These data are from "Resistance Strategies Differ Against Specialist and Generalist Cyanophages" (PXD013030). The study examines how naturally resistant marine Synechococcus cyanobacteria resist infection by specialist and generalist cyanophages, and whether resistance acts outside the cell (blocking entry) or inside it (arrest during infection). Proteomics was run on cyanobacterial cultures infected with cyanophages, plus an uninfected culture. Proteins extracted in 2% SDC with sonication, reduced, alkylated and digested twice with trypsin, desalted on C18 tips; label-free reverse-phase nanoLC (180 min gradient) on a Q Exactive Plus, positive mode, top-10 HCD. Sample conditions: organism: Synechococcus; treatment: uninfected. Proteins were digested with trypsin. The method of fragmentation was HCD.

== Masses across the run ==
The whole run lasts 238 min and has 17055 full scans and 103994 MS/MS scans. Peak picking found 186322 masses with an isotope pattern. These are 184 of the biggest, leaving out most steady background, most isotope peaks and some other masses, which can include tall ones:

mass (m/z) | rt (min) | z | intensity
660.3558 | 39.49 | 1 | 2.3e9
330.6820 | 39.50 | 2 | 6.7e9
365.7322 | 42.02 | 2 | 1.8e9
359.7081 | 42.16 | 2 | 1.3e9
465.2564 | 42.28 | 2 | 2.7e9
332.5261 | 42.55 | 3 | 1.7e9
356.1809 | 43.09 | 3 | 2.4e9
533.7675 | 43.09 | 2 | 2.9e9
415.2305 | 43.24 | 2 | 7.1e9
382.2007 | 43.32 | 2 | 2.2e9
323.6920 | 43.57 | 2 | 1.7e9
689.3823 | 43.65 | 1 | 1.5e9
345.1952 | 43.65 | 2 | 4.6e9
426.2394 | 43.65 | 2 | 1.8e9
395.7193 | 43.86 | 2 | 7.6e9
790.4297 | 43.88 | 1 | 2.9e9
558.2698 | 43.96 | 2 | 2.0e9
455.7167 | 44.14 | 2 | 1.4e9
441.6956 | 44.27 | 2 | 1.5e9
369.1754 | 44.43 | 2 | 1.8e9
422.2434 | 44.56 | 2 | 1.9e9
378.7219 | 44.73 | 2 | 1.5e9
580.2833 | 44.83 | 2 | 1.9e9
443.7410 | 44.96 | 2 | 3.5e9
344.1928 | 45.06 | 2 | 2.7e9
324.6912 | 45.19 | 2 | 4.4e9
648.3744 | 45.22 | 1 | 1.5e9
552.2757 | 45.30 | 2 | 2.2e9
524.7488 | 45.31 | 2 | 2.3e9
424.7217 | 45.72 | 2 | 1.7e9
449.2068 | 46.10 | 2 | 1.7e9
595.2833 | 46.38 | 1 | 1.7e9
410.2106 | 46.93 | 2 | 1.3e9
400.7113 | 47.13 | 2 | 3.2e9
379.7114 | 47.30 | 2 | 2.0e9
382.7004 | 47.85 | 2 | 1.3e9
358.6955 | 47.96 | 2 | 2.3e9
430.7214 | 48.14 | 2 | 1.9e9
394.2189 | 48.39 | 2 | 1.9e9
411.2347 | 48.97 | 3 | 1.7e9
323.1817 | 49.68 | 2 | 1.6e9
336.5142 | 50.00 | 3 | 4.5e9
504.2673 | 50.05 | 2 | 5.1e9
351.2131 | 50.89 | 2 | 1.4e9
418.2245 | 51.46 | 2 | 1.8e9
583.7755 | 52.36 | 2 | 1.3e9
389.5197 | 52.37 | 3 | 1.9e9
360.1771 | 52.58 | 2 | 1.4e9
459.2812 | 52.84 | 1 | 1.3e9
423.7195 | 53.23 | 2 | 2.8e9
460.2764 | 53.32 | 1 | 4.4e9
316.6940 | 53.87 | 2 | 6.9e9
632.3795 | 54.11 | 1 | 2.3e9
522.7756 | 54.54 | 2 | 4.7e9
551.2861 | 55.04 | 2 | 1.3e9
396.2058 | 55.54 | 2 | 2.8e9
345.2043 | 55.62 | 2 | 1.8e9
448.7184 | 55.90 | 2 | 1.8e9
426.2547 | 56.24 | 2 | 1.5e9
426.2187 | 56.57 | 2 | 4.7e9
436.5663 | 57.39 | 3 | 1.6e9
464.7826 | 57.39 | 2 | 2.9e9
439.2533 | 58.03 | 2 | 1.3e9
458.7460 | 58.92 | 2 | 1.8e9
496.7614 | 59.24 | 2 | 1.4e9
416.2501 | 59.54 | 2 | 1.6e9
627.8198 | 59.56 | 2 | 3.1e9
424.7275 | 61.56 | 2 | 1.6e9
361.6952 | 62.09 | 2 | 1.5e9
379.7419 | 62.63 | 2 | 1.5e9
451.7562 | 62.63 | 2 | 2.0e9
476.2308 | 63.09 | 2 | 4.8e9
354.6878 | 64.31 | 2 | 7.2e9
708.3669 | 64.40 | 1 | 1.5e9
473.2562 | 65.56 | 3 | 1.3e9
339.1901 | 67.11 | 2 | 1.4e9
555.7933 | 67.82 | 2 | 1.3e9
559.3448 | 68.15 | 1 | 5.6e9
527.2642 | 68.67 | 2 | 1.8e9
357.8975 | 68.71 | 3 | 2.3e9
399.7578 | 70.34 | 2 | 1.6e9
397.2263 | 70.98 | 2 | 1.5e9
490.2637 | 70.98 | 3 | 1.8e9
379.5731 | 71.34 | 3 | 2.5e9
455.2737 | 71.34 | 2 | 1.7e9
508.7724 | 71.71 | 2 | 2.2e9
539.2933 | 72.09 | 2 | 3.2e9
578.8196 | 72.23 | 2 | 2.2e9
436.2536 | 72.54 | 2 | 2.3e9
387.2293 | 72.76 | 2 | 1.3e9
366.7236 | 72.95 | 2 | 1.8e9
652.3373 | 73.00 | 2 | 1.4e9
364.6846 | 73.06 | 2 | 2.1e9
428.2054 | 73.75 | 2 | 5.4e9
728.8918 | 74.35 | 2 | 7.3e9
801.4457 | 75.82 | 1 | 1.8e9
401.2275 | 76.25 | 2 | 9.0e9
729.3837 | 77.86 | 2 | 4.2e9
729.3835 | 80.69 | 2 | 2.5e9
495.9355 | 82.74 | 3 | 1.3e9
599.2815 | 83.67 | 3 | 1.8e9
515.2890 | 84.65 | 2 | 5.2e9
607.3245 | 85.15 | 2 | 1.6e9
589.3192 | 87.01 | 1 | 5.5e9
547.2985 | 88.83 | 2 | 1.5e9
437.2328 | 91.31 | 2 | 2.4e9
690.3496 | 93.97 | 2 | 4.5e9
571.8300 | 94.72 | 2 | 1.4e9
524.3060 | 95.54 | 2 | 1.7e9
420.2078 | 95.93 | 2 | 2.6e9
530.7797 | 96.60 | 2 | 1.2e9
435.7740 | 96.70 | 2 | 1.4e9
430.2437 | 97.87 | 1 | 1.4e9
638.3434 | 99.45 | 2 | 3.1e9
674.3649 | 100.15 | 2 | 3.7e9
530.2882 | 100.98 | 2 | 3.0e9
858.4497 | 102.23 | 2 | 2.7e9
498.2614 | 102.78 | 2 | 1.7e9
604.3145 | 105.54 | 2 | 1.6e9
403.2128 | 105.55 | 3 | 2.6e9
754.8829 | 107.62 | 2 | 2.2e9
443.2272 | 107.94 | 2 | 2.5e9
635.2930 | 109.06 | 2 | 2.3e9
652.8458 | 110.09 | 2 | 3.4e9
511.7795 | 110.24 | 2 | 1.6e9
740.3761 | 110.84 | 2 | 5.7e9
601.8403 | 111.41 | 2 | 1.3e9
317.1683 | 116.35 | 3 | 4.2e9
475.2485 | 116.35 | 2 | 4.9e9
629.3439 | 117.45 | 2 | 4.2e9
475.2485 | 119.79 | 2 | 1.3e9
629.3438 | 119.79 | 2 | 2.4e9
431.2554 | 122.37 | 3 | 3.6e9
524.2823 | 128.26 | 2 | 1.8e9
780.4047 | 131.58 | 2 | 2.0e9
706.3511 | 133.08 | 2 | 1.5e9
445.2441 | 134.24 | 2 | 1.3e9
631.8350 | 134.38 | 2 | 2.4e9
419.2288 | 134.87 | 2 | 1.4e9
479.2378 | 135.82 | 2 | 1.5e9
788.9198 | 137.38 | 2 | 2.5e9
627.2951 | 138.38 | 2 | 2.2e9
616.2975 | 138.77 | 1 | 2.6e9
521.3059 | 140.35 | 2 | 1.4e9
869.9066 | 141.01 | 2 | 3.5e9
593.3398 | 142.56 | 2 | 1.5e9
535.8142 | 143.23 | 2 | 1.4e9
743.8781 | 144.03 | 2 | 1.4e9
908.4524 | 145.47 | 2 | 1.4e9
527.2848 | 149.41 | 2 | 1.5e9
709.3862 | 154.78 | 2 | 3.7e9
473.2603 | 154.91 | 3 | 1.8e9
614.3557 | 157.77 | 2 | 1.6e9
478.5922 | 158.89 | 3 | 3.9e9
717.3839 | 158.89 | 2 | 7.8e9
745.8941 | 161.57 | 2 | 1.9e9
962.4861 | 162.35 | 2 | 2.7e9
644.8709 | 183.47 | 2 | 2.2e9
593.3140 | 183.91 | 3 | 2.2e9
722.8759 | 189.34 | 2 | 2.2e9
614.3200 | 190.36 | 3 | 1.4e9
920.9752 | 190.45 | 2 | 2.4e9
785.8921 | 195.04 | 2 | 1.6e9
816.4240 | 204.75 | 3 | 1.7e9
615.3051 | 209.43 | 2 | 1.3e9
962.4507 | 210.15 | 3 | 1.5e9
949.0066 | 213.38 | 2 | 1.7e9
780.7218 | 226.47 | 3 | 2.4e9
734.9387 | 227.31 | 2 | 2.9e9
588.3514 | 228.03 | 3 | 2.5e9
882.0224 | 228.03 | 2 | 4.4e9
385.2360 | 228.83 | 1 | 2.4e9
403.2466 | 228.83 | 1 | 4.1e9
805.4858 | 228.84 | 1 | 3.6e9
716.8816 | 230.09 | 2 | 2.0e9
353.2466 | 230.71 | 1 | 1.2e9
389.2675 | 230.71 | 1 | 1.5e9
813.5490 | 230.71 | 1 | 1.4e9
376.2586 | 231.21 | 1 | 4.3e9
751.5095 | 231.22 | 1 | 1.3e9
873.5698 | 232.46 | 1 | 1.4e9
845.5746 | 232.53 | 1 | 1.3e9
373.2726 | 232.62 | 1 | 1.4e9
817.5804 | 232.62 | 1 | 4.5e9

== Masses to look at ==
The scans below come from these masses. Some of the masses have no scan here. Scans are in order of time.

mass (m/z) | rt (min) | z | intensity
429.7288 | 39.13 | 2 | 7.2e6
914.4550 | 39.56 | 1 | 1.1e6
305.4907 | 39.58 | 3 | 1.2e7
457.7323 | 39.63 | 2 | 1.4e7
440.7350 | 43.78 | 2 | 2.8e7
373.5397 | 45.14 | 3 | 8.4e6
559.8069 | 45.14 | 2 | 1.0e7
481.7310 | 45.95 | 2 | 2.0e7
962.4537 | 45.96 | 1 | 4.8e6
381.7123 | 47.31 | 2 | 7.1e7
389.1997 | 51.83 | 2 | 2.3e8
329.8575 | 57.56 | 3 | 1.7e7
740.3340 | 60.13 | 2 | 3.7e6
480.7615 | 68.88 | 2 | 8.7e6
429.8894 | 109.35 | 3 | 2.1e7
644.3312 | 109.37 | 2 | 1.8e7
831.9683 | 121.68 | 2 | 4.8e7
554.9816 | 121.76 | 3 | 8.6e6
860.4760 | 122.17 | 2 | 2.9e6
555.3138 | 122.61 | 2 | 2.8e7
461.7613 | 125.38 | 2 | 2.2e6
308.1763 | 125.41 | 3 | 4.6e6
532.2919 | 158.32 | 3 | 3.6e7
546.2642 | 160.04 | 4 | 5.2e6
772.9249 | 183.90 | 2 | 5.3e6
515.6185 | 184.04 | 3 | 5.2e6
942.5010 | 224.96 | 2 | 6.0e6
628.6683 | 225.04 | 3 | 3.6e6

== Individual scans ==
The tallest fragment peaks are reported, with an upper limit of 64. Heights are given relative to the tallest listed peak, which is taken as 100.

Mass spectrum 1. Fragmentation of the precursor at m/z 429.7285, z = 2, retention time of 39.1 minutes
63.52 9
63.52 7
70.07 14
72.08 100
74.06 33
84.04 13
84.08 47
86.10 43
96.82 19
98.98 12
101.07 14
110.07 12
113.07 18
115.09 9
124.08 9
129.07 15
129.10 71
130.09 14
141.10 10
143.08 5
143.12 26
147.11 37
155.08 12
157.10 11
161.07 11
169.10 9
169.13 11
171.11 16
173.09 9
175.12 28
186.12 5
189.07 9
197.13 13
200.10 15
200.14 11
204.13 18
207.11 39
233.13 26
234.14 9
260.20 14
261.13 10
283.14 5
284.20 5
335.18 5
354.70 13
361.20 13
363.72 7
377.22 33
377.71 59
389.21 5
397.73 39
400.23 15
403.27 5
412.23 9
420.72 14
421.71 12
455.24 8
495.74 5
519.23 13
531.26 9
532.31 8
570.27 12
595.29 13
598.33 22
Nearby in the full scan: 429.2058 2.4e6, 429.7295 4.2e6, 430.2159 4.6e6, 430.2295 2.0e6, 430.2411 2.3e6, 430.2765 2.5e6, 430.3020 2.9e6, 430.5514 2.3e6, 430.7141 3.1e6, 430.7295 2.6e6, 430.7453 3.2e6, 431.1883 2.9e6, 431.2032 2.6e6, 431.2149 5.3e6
Marked peaks: 72.08: Imm-V, 129.10: y1-H2O+, 84.08: Imm-K-NH3, 86.10: Imm-L/I, 397.73: parent-CH4SO++, 147.11: y1+, 233.13: a2+, 598.33: y5+, 420.72: parent-H2O++, 101.07: Imm-Q, 130.09: y1-NH3+, 197.13: b2-CH4SO+, 84.04: Imm-Q-NH3, 110.07: Imm-H, 261.13: b2+, 234.14: y2+
Suggested sequence: M[Oxidation]LVQHSK - 0.95

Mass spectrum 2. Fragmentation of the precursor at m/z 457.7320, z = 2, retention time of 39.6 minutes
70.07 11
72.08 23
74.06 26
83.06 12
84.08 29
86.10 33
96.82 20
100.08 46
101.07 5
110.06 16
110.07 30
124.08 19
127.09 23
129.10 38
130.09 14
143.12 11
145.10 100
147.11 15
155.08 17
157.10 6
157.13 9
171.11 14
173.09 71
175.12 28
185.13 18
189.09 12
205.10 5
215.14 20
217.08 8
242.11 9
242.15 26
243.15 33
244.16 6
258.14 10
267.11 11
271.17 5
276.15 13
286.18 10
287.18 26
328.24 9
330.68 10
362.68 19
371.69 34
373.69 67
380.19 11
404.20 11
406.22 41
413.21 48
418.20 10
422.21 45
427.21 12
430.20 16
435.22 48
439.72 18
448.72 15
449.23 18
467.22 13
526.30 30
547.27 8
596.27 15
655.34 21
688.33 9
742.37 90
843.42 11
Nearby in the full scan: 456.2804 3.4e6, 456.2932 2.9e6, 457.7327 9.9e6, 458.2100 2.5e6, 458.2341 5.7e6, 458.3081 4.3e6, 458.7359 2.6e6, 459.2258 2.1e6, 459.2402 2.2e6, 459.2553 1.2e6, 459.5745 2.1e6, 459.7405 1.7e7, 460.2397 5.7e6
Marked peaks: 145.10: a2+, 742.37: y6+, 173.09: b2+, 413.21: y3+, 422.21: y7++, 129.10: y1-H2O+, 371.69: y6++, 86.10: Imm-L/I, 110.07: Imm-H, 526.30: y4+, 84.08: Imm-K-NH3, 74.06: Imm-T, 655.34: y5+, 362.68: y6-H2O++, 155.08: b2-H2O+, 147.11: y1+, 448.72: parent-H2O++, 130.09: y1-NH3+, 276.15: y2+, 467.22: int(SELH), 189.09: int(TS), 267.11: int(HE), 380.19: int(ELH), 843.42: y7+, 258.14: y2-H2O+, 242.11: b3-H2O+, 217.08: int(SE)
Suggested sequence: ATSELHEK - 0.99

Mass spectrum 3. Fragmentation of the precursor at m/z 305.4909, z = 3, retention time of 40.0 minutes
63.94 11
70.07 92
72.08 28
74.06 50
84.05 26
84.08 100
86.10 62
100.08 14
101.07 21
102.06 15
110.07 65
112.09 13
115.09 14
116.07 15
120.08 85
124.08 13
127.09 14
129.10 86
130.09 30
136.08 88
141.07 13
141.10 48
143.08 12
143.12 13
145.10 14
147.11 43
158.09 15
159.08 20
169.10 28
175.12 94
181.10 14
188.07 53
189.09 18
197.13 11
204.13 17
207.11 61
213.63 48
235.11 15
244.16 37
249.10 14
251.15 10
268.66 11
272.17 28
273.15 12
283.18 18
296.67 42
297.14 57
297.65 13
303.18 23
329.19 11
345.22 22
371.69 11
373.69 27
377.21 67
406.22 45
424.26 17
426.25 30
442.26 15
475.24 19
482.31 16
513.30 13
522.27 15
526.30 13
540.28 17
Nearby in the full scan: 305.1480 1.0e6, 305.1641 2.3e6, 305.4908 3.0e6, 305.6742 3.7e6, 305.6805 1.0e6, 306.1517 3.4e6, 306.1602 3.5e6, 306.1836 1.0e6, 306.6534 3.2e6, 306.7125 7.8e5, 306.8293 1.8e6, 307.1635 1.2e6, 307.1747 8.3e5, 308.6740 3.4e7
The same neutral mass as scan 2, at another charge and at about the same time. Recurring here: that scan's y1+, y4+ and y6++.
Marked peaks: 84.08: Imm-K-NH3, 129.10: y1-H2O+, 110.07: Imm-H, 86.10: Imm-L/I, 207.11: y3++, 74.06: y1++, 147.11: y1+, 130.09: y1-NH3+, 84.05: Imm-E-H2O, 102.06: Imm-E, 145.10: a2+, 526.30: y4+, 371.69: y6++
Suggested sequence: ATSELHEK - 0.98

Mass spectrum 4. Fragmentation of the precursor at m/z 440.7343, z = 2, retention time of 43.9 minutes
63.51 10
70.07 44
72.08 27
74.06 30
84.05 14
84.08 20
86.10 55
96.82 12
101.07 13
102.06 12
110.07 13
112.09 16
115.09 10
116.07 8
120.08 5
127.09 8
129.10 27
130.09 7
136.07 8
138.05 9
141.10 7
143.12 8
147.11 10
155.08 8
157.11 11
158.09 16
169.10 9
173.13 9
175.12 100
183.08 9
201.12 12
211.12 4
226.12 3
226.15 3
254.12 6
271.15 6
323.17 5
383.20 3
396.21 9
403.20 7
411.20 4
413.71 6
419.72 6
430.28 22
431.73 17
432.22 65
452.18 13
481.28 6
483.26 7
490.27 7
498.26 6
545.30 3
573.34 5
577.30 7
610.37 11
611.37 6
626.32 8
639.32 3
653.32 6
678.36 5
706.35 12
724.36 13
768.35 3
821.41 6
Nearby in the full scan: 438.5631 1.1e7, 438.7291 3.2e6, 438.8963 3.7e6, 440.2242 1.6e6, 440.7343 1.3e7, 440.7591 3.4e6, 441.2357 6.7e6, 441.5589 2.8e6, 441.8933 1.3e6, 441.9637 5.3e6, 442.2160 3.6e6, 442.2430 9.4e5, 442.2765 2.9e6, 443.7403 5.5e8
Marked peaks: 175.12: y1+, 432.22: parent-NH3++, 72.08: Imm-V, 431.73: parent-H2O++, 158.09: y1-NH3+, 112.09: Imm-R-NH3, 84.05: Imm-E-H2O, 724.36: y6+, 102.06: Imm-E, 706.35: b6+, 157.11: y1-H2O+, 136.07: Imm-Y, 577.30: b5+, 490.27: b4+, 653.32: y5+, 211.12: b2-NH3+
Suggested sequence: RAVYSER - 0.99

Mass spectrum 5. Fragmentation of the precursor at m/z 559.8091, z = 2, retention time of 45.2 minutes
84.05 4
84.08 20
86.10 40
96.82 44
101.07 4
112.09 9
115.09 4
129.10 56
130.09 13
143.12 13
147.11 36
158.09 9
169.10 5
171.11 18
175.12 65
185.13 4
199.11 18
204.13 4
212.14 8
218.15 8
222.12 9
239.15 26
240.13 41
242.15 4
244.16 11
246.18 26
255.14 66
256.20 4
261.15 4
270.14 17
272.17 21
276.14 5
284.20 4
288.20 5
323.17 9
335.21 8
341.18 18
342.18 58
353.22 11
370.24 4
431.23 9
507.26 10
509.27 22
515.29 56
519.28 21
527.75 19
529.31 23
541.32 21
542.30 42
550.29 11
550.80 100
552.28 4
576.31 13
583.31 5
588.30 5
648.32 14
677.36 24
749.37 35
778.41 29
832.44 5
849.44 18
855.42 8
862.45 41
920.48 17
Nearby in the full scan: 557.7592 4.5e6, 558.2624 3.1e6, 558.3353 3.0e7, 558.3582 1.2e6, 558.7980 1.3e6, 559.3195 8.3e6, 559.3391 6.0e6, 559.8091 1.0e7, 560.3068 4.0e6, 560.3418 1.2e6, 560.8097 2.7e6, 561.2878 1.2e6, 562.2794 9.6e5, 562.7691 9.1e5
Marked peaks: 550.80: parent-H2O++, 129.10: y1-H2O+, 862.45: y8+, 240.13: b2-NH3+, 86.10: Imm-L/I, 147.11: y1+, 749.37: y7+, 239.15: b2-H2O+, 246.18: y2+, 519.28: y5+, 84.08: Imm-K-NH3, 648.32: y6+, 130.09: y1-NH3+, 353.22: b3-NH3+, 855.42: b8-H2O+, 583.31: b5-NH3+, 370.24: b3+, 84.05: Imm-E-H2O, 101.07: a1+
Suggested sequence: QKLTEGSEVK - 0.90

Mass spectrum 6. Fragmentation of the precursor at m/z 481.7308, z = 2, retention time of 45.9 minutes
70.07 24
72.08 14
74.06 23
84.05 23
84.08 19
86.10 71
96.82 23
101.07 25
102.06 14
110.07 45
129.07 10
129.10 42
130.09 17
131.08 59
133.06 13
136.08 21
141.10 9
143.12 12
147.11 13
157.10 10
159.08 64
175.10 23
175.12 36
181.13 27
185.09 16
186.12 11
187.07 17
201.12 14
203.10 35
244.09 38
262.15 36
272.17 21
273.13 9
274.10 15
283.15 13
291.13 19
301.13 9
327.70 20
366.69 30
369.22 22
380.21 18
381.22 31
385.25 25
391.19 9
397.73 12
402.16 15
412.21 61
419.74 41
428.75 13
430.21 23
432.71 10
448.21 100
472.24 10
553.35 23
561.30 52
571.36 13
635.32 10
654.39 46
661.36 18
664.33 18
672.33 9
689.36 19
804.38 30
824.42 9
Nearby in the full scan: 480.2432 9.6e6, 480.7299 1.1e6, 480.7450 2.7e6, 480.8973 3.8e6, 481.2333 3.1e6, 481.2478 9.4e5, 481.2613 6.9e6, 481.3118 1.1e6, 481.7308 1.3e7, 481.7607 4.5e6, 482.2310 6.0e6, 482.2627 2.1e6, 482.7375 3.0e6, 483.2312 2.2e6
Marked peaks: 448.21: y4+, 86.10: Imm-L/I, 159.08: b2+, 131.08: a2+, 561.30: y5+, 262.15: y2+, 175.12: y1+, 804.38: y7+, 101.07: Imm-Q, 430.21: y4-H2O+, 84.05: Imm-E-H2O, 689.36: y6+, 402.16: b4+, 274.10: b3+, 102.06: Imm-E, 672.33: y6-NH3+, 391.19: y3+
Suggested sequence: SADQIGESR - 0.99

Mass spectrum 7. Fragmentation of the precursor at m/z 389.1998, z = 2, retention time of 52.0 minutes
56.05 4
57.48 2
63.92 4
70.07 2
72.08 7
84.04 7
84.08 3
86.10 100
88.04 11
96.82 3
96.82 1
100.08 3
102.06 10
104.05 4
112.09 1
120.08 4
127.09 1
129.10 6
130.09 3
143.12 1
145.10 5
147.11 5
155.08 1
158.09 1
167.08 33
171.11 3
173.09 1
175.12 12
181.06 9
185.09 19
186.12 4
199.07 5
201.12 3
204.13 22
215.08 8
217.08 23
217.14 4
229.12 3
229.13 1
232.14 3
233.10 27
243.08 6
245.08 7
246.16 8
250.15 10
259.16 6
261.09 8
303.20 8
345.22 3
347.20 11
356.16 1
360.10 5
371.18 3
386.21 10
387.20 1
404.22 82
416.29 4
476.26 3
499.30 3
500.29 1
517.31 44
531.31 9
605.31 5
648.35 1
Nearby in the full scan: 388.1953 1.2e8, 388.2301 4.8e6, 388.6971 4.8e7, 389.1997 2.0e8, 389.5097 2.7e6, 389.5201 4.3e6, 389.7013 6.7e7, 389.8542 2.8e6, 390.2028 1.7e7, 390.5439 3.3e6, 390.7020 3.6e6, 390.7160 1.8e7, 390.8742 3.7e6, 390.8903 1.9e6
Marked peaks: 86.10: Imm-L/I, 175.12: y1+, 102.06: Imm-E, 84.04: Imm-E-H2O, 605.31: y5+, 145.10: a2+, 104.05: Imm-M, 476.26: y4+, 345.22: y3+, 232.14: y2+, 155.08: b2-H2O+, 112.09: Imm-R-NH3, 173.09: b2+, 158.09: y1-NH3+
Suggested sequence: ATEMIGR - 0.65 / none of these - 0.35

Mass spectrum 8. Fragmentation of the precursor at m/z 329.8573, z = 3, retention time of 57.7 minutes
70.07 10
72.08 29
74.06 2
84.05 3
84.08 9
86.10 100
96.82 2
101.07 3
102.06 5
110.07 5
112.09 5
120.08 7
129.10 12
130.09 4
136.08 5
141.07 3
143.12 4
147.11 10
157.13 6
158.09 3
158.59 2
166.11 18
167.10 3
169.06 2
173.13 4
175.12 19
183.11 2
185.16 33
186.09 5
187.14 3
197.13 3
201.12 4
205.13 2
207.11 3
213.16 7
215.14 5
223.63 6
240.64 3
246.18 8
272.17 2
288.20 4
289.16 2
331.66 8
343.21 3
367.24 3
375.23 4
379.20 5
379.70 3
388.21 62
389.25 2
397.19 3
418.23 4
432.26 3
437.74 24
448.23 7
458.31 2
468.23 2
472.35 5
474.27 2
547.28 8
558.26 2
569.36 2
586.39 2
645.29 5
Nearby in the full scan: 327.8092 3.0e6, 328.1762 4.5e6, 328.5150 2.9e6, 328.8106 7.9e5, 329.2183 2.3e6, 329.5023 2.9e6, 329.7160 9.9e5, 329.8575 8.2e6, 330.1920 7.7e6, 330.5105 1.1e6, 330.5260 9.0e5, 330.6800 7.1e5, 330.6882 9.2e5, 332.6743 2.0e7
Marked peaks: 86.10: Imm-L/I, 388.21: y6++, 185.16: a2+, 72.08: Imm-V, 437.74: y7++, 175.12: y1+, 166.11: y2++, 331.66: y5++, 213.16: b2+, 223.63: y3++, 112.09: Imm-R-NH3, 645.29: y5-NH3+, 379.20: y6-H2O++, 102.06: Imm-E, 173.13: int(LS-CO), 201.12: int(LS), 84.05: Imm-E-H2O, 158.09: y1-NH3+, 379.70: y6-NH3++, 183.11: int(LS-H2O), 558.26: y4-NH3+
Suggested sequence: LVLSEDRR - 0.99

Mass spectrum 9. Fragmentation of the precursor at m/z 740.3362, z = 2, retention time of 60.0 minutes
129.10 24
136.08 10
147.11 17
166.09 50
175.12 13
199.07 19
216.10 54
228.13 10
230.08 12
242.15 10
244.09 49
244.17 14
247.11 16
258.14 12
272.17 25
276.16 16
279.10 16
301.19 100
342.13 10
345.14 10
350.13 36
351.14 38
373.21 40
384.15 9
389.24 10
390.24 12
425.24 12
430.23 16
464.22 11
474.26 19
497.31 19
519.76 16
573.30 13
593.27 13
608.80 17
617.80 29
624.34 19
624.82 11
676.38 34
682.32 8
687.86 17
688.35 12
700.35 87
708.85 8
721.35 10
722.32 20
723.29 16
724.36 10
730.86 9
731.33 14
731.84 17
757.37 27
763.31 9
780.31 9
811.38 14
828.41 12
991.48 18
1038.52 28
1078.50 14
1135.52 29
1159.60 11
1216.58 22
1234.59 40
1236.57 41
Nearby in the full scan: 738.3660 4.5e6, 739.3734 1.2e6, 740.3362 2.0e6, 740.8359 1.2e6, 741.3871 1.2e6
Marked peaks: 700.35: y6+, 216.10: a2+, 244.09: b2+, 1236.57: y11+, 373.21: y3+, 1135.52: y10+, 129.10: y1-H2O+, 474.26: y4+, 991.48: y8+, 147.11: y1+, 276.16: y2+, 731.33: parent-H2O++, 1078.50: y9+, 811.38: y7-NH3+, 828.41: y7+, 258.14: y2-H2O+, 345.14: b3+, 136.08: Imm-Y, 384.15: b4-H2O+, 780.31: b7+
Suggested sequence: [Carbamidomethyl]-GETGSYQPETPEK - 0.45 / GE[Carbamidomethyl]TGSYQPETPEK - 0.25 / none of these - 0.30

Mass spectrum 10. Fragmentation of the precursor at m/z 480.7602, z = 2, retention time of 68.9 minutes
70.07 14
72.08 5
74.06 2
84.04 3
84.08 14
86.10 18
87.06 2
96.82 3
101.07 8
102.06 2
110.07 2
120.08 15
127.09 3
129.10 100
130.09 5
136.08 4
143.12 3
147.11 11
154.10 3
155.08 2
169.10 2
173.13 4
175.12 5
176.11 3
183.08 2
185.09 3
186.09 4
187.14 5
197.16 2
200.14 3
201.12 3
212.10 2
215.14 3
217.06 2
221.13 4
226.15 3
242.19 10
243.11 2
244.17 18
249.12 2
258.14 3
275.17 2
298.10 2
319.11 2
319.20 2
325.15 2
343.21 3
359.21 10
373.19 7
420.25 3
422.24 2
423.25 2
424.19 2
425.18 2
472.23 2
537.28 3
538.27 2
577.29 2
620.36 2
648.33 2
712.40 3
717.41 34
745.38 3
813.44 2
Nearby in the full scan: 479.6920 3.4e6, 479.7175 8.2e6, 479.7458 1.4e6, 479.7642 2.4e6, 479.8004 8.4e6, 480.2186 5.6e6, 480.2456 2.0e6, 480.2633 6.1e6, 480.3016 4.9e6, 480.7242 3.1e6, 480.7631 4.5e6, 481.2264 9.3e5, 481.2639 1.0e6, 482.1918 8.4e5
Marked peaks: 86.10: Imm-L/I, 70.07: Imm-P, 373.19: y7++, 72.08: Imm-V, 187.14: a2+, 175.12: y1+, 745.38: y7+, 215.14: b2+, 74.06: a1+, 648.33: y6+, 577.29: y5+
Suggested sequence: TLPADVTSR as its M+1 isotope - 0.45 / none of these - 0.55

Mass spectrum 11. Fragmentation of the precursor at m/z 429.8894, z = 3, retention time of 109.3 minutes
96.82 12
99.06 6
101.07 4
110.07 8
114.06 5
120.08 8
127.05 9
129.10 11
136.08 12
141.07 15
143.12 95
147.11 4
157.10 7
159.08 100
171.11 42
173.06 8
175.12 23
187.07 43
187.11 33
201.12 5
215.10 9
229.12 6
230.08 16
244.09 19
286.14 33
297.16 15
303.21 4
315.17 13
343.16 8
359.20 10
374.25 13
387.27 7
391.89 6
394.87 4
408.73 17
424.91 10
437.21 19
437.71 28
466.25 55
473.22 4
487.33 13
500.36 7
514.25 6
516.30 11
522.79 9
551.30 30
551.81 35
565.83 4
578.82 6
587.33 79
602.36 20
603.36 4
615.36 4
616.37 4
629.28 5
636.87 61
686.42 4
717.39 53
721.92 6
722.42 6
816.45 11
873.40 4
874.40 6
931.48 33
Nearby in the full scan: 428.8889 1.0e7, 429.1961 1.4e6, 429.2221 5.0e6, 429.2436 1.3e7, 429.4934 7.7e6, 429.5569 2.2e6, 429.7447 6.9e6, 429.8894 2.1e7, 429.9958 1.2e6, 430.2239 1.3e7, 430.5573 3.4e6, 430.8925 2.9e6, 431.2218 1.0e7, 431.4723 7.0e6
Marked peaks: 159.08: a2+, 466.25: y8++, 717.39: y6+, 187.07: b2+, 931.48: y8+, 286.14: int(GID), 551.30: y10++, 175.12: y1+, 602.36: y5+, 244.09: b3+, 408.73: y7++, 487.33: y4+, 374.25: y3+, 816.45: y7+, 359.20: y6++, 522.79: y9++, 303.21: y2+
Suggested sequence: DAGIDVDDIAKR - 0.99

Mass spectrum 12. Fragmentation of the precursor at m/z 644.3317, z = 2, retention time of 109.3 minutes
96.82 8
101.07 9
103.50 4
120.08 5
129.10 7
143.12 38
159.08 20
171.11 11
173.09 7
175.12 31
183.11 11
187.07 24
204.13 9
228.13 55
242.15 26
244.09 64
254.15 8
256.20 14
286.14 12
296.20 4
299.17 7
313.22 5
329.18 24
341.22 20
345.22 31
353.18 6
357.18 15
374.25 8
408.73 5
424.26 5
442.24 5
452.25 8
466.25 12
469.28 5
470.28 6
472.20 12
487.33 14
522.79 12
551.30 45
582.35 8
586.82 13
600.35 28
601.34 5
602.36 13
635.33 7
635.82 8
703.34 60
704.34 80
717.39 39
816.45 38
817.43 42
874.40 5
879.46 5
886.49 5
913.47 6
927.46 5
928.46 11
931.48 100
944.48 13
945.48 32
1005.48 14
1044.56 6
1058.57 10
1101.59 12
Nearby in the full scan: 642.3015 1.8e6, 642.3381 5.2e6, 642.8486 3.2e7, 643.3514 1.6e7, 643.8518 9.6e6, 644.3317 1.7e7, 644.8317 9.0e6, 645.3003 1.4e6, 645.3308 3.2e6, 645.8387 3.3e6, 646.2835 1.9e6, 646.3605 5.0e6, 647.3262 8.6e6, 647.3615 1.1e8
The same neutral mass as scan 11, at another charge and at about the same time. The peaks in common include scan 11's y4+, y5+, y6+, y7++, y8+, y8++, y9++ and y10++.
Marked peaks: 931.48: y8+, 244.09: b3+, 551.30: y10++, 717.39: y6+, 143.12: int(GI-CO), 175.12: y1+, 242.15: int(AGI), 329.18: a4+, 187.07: b2+, 159.08: a2+, 357.18: b4+, 487.33: y4+, 586.82: y11++, 602.36: y5+, 1101.59: y10+, 472.20: b5+, 466.25: y8++, 522.79: y9++, 286.14: int(GID), 171.11: int(GI), 374.25: y3+, 635.82: parent-NH3++, 635.33: parent-H2O++, 1044.56: y9+, 913.47: y8-H2O+, 313.22: int(IAK), 408.73: y7++
Suggested sequence: DAGIDVDDIAKR - 0.99

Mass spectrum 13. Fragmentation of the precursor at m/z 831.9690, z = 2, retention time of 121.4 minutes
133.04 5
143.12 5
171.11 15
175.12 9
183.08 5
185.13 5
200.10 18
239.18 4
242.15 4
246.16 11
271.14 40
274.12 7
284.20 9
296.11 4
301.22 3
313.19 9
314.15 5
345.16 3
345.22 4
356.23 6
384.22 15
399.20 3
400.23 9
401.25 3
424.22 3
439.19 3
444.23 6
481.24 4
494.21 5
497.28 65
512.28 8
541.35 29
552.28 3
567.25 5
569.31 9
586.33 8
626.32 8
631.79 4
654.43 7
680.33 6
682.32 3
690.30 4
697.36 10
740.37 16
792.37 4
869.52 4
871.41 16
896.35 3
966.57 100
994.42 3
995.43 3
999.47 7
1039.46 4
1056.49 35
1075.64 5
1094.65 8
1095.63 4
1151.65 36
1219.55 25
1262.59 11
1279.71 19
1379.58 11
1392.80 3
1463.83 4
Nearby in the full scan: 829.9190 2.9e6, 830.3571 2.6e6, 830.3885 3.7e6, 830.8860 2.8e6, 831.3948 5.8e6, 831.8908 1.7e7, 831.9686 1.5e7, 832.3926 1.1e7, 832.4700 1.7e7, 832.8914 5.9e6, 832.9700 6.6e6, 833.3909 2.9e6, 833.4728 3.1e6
Marked peaks: 966.57: y9+, 271.14: b3+, 1151.65: y11+, 541.35: y5+, 1279.71: y12+, 200.10: b2+, 384.22: b4+, 246.16: y2+, 697.36: b7+, 175.12: y1+, 313.19: int(QAL), 569.31: b6+, 512.28: b5+, 654.43: y6+, 356.23: a4+, 680.33: b7-NH3+, 314.15: int(QGQ), 185.13: int(AL), 183.08: b2-NH3+, 242.15: int(LQ), 345.22: y3+, 869.52: y8+, 1463.83: y14+, 1392.80: y13+, 552.28: b6-NH3+
Suggested sequence: AQALQGQPSQLPVVAR - 0.99
Probable co-eluting peptide: VALC[Carbamidomethyl]YGQMNEPPGAR, charge 2, m/z 831.89; its peaks: 171.11: b2+, 284.20: b3+, 400.23: y4+, 444.23: b4+, 497.28: y5+, 626.32: y6+, 740.37: y7+, 792.37: b7+, 871.41: y8+, 999.47: y9+, 1056.49: y10+, 1219.55: y11+, 1379.58: y12+

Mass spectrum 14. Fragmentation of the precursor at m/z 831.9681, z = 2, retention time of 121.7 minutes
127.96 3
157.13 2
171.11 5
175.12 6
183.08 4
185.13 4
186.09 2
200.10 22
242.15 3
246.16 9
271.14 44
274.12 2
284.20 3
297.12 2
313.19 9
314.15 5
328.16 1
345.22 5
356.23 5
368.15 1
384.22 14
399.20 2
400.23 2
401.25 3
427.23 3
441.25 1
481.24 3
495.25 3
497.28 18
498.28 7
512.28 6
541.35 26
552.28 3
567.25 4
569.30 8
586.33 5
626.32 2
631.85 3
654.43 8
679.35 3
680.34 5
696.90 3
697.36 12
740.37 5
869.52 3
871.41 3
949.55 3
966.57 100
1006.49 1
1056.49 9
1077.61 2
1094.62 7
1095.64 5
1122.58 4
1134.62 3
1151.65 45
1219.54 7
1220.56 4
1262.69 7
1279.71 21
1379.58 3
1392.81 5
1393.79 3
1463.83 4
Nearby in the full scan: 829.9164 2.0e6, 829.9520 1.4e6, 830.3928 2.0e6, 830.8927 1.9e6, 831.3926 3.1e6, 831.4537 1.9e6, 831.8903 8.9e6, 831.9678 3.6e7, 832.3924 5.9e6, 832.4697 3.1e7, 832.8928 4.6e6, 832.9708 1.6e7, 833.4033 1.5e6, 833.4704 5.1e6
The same precursor as scan 13 and at about the same time. Shared peaks include scan 13's y5+, y6+, y8+, y9+, y11+, y12+, y13+ and y14+.
Marked peaks: 966.57: y9+, 1151.65: y11+, 271.14: b3+, 541.35: y5+, 200.10: b2+, 1279.71: y12+, 384.22: b4+, 697.36: b7+, 246.16: y2+, 313.19: int(QAL), 654.43: y6+, 569.30: b6+, 1262.69: y12-NH3+, 1094.62: y10+, 512.28: b5+, 175.12: y1+, 345.22: y3+, 356.23: a4+, 314.15: int(QGQ), 1392.81: y13+, 1122.58: b11+, 1463.83: y14+, 185.13: int(AL), 183.08: b2-NH3+, 552.28: b6-NH3+, 1134.62: y11-NH3+, 869.52: y8+, 679.35: b7-H2O+, 696.90: y13++, 427.23: int(LQGQ), 495.25: b5-NH3+, 242.15: int(LQ), 631.85: y12-NH3++, 949.55: y9-NH3+, 1077.61: y10-NH3+, 186.09: int(QG), 157.13: int(AL-CO), 441.25: int(QALQ)
Suggested sequence: AQALQGQPSQLPVVAR - 0.99
Probable co-eluting peptide: VALC[Carbamidomethyl]YGQMNEPPGAR, charge 2, m/z 831.89; its peaks: 171.11: b2+, 284.20: b3+, 400.23: y4+, 497.28: y5+, 626.32: y6+, 740.37: y7+, 871.41: y8+, 1056.49: y10+, 1219.54: y11+, 1379.58: y12+

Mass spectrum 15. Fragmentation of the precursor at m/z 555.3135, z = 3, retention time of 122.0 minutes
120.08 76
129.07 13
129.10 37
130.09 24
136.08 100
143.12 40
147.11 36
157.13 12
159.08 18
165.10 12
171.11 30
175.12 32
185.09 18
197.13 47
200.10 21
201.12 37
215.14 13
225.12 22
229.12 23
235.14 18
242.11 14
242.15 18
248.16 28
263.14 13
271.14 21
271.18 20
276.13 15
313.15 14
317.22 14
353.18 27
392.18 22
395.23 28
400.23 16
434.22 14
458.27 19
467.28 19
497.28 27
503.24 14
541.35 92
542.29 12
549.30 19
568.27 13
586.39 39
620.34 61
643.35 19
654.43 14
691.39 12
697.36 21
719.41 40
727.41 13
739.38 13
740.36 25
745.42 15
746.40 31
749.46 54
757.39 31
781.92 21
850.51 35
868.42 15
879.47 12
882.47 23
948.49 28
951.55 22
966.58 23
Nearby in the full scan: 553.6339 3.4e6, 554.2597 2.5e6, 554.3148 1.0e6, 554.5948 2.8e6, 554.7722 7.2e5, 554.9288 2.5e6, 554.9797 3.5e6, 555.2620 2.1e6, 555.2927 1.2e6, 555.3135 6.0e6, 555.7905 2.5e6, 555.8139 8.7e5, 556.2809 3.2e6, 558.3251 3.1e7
Marked peaks: 541.35: y5+, 175.12: y1+, 966.58: y9+, 697.36: b7+, 271.14: b3+, 200.10: b2+, 271.18: y5++, 549.30: parent-NH3+++, 654.43: y6+
Suggested sequence: AQALQGQPSQLPVVAR as its M+1 isotope - 0.70 / none of these - 0.30

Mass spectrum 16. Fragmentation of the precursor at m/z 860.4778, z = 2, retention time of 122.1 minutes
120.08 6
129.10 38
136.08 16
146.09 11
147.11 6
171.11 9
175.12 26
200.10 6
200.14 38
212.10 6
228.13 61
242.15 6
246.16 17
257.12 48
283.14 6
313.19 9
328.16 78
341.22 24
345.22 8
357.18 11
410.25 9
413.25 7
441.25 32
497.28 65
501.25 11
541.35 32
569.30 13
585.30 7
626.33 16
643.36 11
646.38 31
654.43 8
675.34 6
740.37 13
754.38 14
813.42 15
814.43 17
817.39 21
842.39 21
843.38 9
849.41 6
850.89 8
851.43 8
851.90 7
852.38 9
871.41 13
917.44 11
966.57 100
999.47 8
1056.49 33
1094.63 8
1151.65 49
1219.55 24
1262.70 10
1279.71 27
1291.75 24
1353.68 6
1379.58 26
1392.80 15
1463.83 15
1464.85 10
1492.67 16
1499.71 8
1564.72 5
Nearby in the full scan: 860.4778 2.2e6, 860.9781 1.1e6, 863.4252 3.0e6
Relative to scan 13, the neutral mass is about 57.02 Da heavier. Recurring here: scan 13's y3+, y5+, y6+, y9+, y11+, y12+, y13+ and y14+. Moved by the same mass: that scan's b2+ to 257.12, b3+ to 328.16, b4+ to 441.25, b5+ to 569.30, b6+ to 626.33.
Marked peaks: 966.57: y9+, 328.16: b3+, 1151.65: y11+, 257.12: b2+, 441.25: b4+, 541.35: y5+, 1279.71: y12+, 175.12: y1+, 246.16: y2+, 626.33: b6+, 1463.83: y14+, 1392.80: y13+, 754.38: b7+, 569.30: b5+, 171.11: int(VA), 313.19: int(QAL), 851.43: b8+, 1094.63: y10+, 654.43: y6+, 345.22: y3+, 413.25: a4+, 242.15: int(LQ), 283.14: int(GQP), 200.10: int(QA)
Suggested sequence: [Carbamidomethyl]-AQALQGQPSQLPVVAR - 0.75 / none of these - 0.25

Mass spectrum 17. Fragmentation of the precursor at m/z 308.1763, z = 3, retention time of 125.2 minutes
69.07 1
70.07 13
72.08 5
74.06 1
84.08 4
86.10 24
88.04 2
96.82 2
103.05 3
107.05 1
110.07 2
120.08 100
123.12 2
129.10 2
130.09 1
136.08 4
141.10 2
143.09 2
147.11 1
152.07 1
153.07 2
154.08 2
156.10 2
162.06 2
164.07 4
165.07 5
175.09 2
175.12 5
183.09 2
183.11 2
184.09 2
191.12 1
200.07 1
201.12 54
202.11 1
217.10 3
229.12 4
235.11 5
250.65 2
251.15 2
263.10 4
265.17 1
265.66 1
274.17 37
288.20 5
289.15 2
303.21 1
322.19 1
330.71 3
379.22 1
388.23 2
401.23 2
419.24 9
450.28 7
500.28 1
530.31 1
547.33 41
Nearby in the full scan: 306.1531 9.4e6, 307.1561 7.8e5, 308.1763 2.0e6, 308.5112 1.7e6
Marked peaks: 120.08: Imm-F, 201.12: int(DI-CO), 547.33: y4+, 274.17: y4++, 86.10: Imm-L/I, 70.07: Imm-P, 450.28: y3+, 235.11: a2+, 229.12: int(DI), 84.08: Imm-K-NH3, 263.10: b2+, 330.71: y5++, 388.23: y6++, 129.10: y1-H2O+, 401.23: int(PFR), 88.04: Imm-D, 74.06: y1++, 303.21: y2+, 530.31: y4-NH3+, 147.11: y1+, 379.22: y6-H2O++, 130.09: y1-NH3+, 265.66: y4-NH3++
Suggested sequence: FDIPFRK - 0.99

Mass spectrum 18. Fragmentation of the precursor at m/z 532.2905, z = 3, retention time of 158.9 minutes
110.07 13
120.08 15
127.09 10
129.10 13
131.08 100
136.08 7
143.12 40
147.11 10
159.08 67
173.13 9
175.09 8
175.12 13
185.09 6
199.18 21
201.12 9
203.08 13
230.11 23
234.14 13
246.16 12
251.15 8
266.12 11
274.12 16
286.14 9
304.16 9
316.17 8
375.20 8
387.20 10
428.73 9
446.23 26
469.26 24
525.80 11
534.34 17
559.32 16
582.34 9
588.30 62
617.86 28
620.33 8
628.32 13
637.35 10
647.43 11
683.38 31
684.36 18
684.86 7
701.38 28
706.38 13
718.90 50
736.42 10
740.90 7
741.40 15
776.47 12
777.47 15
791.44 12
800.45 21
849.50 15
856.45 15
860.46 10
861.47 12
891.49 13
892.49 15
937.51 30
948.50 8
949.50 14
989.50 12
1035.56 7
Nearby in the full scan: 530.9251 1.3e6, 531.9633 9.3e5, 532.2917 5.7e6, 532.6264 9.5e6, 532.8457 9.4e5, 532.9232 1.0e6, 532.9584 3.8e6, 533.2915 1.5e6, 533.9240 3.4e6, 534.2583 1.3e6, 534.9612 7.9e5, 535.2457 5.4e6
Marked peaks: 131.08: a2+, 159.08: b2+, 588.30: y5+, 718.90: y13++, 683.38: y12++, 937.51: y8+, 617.86: y11++, 701.38: y6+, 469.26: y8++, 230.11: b3+, 800.45: y7+, 274.12: int(AAM), 234.14: y2+, 203.08: int(AM), 110.07: Imm-H, 129.10: y1-H2O+, 525.80: y9++, 147.11: y1+, 387.20: int(AMAL), 286.14: y5-NH3++, 582.34: y10++, 175.09: int(AM-CO), 316.17: int(MAL), 251.15: int(LH)
Suggested sequence: SAAMALLHVIPEQSK - 0.99

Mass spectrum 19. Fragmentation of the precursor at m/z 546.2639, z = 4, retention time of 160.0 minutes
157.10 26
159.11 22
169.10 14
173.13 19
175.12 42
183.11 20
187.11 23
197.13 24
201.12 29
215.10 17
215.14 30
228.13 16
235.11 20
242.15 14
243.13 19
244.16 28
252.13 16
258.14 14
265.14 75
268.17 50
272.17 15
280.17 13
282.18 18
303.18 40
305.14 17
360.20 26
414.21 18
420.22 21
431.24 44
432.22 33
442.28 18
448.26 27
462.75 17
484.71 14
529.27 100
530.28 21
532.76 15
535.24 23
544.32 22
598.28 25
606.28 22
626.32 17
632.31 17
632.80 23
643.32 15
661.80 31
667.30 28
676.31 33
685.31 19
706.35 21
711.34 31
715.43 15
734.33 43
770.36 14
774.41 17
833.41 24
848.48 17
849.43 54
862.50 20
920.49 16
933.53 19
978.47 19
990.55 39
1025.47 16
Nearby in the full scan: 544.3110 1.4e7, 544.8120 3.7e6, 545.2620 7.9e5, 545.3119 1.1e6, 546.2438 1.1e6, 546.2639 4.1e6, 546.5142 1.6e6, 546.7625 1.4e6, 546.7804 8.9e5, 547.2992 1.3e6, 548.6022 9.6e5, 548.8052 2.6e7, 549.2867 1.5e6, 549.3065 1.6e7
Marked peaks: 529.27: y4+, 265.14: y4++, 175.12: y1+, 303.18: y2+, 432.22: y3+, 676.31: b12-H2O++, 598.28: b10++, 187.11: a2+, 632.80: b11-H2O++, 685.31: b12++, 414.21: y3-H2O+, 215.10: b2+, 532.76: b9++, 643.32: y5+, 770.36: b14++, 258.14: int(SLG)
Suggested sequence: VDLDLAHHYMSSLGNPEQR - 0.99

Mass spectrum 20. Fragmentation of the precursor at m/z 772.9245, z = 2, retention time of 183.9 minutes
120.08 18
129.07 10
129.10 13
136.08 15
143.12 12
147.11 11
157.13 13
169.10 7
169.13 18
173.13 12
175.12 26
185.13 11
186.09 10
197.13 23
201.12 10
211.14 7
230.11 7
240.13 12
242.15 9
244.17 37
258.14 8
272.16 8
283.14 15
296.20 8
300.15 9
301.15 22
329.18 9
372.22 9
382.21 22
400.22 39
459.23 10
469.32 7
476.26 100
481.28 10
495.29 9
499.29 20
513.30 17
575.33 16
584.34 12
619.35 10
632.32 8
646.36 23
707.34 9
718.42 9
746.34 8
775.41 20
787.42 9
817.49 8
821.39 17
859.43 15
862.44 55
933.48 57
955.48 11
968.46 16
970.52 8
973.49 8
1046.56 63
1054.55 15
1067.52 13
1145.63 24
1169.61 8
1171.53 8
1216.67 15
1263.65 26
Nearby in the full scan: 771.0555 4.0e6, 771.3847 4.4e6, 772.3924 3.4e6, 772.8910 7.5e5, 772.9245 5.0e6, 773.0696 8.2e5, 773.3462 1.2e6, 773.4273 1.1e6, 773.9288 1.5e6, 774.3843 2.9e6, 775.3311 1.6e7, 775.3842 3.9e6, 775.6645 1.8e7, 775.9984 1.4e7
Marked peaks: 476.26: y4+, 1046.56: y10+, 933.48: y9+, 862.44: y8+, 400.22: b5+, 175.12: y1+, 1145.63: y11+, 646.36: y6+, 197.13: int(VP), 382.21: b5-H2O+, 301.15: int(SAAA), 775.41: y7+, 499.29: b6+, 120.08: Imm-F, 169.13: int(VP-CO), 575.33: y5+, 1216.67: y12+, 157.13: int(LA-CO), 240.13: b3-H2O+, 185.13: int(LA), 459.23: y4-NH3+, 481.28: b6-H2O+, 300.15: int(EAV), 329.18: b4+, 372.22: a5+, 242.15: int(AAV), 970.52: b11+, 258.14: b3+, 272.16: int(LAS), 169.10: b2-H2O+, 230.11: int(SAA)
Suggested sequence: VSAAAVLASEAVPGFR - 0.99

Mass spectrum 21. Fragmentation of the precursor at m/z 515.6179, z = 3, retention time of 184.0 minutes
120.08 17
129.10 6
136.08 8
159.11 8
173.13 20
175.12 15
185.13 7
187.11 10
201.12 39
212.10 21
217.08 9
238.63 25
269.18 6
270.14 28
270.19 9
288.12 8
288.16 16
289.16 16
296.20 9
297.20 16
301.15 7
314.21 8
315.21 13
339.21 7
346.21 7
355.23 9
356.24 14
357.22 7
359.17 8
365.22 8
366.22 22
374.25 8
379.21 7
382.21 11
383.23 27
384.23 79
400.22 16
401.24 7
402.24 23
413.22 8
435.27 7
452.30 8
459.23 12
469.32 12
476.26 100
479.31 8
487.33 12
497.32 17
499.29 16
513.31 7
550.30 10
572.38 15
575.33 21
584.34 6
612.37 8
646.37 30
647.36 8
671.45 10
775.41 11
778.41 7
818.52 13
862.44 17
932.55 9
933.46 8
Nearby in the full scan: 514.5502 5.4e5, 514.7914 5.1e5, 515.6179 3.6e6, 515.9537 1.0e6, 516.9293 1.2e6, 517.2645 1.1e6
The same neutral mass as scan 20, in a different charge state and at about the same time. Shared peaks include that scan's b5+, b6+, y1+, y4+, y5+, y6+, y7+ and y8+.
Marked peaks: 476.26: y4+, 646.37: y6+, 238.63: y4++, 575.33: y5+, 120.08: Imm-F, 862.44: y8+, 400.22: b5+, 499.29: b6+, 175.12: y1+, 459.23: y4-NH3+, 775.41: y7+, 382.21: b5-H2O+, 187.11: b2+, 355.23: int(AAVL), 288.12: int(ASE), 612.37: b7+, 159.11: a2+, 301.15: int(SAAA), 379.21: y3+
Suggested sequence: VSAAAVLASEAVPGFR - 0.99

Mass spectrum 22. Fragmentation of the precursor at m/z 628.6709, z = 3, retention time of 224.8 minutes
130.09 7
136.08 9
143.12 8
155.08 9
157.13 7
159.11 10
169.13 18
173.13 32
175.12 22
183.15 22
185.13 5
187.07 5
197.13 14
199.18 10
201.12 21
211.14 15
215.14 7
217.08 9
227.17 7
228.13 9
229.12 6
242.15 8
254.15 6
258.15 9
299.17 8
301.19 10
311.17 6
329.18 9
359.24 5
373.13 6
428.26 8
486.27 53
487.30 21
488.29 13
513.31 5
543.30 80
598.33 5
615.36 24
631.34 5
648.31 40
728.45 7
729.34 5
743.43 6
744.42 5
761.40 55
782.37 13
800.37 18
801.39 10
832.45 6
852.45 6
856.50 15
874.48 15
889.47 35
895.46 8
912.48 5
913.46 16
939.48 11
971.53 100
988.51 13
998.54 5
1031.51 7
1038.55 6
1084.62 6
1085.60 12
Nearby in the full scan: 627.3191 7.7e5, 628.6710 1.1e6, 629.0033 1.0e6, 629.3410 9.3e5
Marked peaks: 971.53: y8+, 761.40: y6+, 486.27: y8++, 648.31: y5+, 173.13: a2+, 183.15: int(LP-CO), 175.12: y1+, 201.12: b2+, 800.37: b9+, 913.46: b10+, 211.14: int(LP), 874.48: y7+, 782.37: b9-H2O+, 199.18: int(IL-CO), 301.19: a4+, 329.18: b4+, 258.15: b3+, 228.13: int(GAV), 895.46: b10-H2O+, 242.15: int(LGA), 227.17: int(IL), 157.13: int(AL-CO), 1084.62: y9+, 373.13: int(GDEA), 311.17: b4-H2O+, 359.24: y3+, 185.13: int(AL), 729.34: b8+
Suggested sequence: SLGAVGDEALPILC[Carbamidomethyl]EALR - 0.99

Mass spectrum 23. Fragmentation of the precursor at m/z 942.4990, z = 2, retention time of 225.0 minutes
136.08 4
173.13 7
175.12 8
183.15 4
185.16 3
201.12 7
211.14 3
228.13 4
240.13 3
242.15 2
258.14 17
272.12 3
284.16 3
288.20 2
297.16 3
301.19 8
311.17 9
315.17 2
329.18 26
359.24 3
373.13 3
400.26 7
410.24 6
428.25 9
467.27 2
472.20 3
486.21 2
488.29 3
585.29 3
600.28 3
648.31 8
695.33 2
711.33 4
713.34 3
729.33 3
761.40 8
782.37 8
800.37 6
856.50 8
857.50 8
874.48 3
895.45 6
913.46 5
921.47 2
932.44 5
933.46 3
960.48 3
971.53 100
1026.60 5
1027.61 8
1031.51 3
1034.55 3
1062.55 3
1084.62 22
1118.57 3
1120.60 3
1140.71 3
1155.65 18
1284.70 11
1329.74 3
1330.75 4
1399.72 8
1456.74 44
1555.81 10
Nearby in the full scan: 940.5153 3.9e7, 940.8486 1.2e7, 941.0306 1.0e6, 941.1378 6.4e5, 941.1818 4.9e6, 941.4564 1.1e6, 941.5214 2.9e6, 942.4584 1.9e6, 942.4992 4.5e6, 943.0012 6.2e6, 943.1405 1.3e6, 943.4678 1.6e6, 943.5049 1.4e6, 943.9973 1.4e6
Same neutral mass as scan 22, at another charge and at about the same time. Recurring here: that scan's b10+, y1+, y3+, y5+, y6+, y7+, y8+ and y9+.
Marked peaks: 971.53: y8+, 1456.74: y13+, 329.18: b4+, 1084.62: y9+, 1155.65: y10+, 258.14: b3+, 1284.70: y11+, 1555.81: y14+, 428.25: b5+, 311.17: b4-H2O+, 648.31: y5+, 1399.72: y12+, 782.37: b9-H2O+, 761.40: y6+, 175.12: y1+, 301.19: a4+, 173.13: a2+, 400.26: a5+, 201.12: b2+, 410.24: b5-H2O+, 895.45: b10-H2O+, 913.46: b10+, 183.15: int(LP-CO), 711.33: b8-H2O+, 228.13: int(GAV), 359.24: y3+, 272.12: int(VGD), 874.48: y7+, 488.29: y4+, 373.13: int(GDEA), 240.13: b3-H2O+, 211.14: int(LP), 288.20: y2+, 467.27: b6-H2O+, 242.15: int(LGA)
Suggested sequence: SLGAVGDEALPILC[Carbamidomethyl]EALR - 0.99

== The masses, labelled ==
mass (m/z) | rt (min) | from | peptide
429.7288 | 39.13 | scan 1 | M[Oxidation]LVQHSK
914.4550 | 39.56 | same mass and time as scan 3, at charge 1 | ATSELHEK
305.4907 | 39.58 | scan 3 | ATSELHEK
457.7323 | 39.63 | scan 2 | ATSELHEK
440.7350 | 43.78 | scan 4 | RAVYSER
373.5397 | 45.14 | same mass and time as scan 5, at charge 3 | QKLTEGSEVK
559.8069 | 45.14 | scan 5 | QKLTEGSEVK
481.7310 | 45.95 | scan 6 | SADQIGESR
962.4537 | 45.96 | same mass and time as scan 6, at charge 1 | SADQIGESR
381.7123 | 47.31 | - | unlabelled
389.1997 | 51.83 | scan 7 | ATEMIGR (uncertain)
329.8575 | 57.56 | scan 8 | LVLSEDRR
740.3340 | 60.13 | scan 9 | [Carbamidomethyl]-GETGSYQPETPEK (only a guess)
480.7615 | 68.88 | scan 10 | TLPADVTSR as its M+1 isotope (only a guess)
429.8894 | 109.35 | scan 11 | DAGIDVDDIAKR
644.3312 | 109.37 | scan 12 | DAGIDVDDIAKR
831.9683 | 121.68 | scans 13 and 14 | AQALQGQPSQLPVVAR
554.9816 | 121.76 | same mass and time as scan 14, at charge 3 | AQALQGQPSQLPVVAR
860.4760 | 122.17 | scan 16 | [Carbamidomethyl]-AQALQGQPSQLPVVAR (uncertain)
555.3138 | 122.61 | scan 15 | AQALQGQPSQLPVVAR as its M+1 isotope (uncertain)
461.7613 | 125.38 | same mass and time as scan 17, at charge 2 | FDIPFRK
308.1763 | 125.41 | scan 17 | FDIPFRK
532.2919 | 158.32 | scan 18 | SAAMALLHVIPEQSK
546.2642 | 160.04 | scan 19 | VDLDLAHHYMSSLGNPEQR
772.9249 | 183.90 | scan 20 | VSAAAVLASEAVPGFR
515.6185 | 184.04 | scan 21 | VSAAAVLASEAVPGFR
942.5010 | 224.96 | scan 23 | SLGAVGDEALPILC[Carbamidomethyl]EALR
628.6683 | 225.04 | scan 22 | SLGAVGDEALPILC[Carbamidomethyl]EALR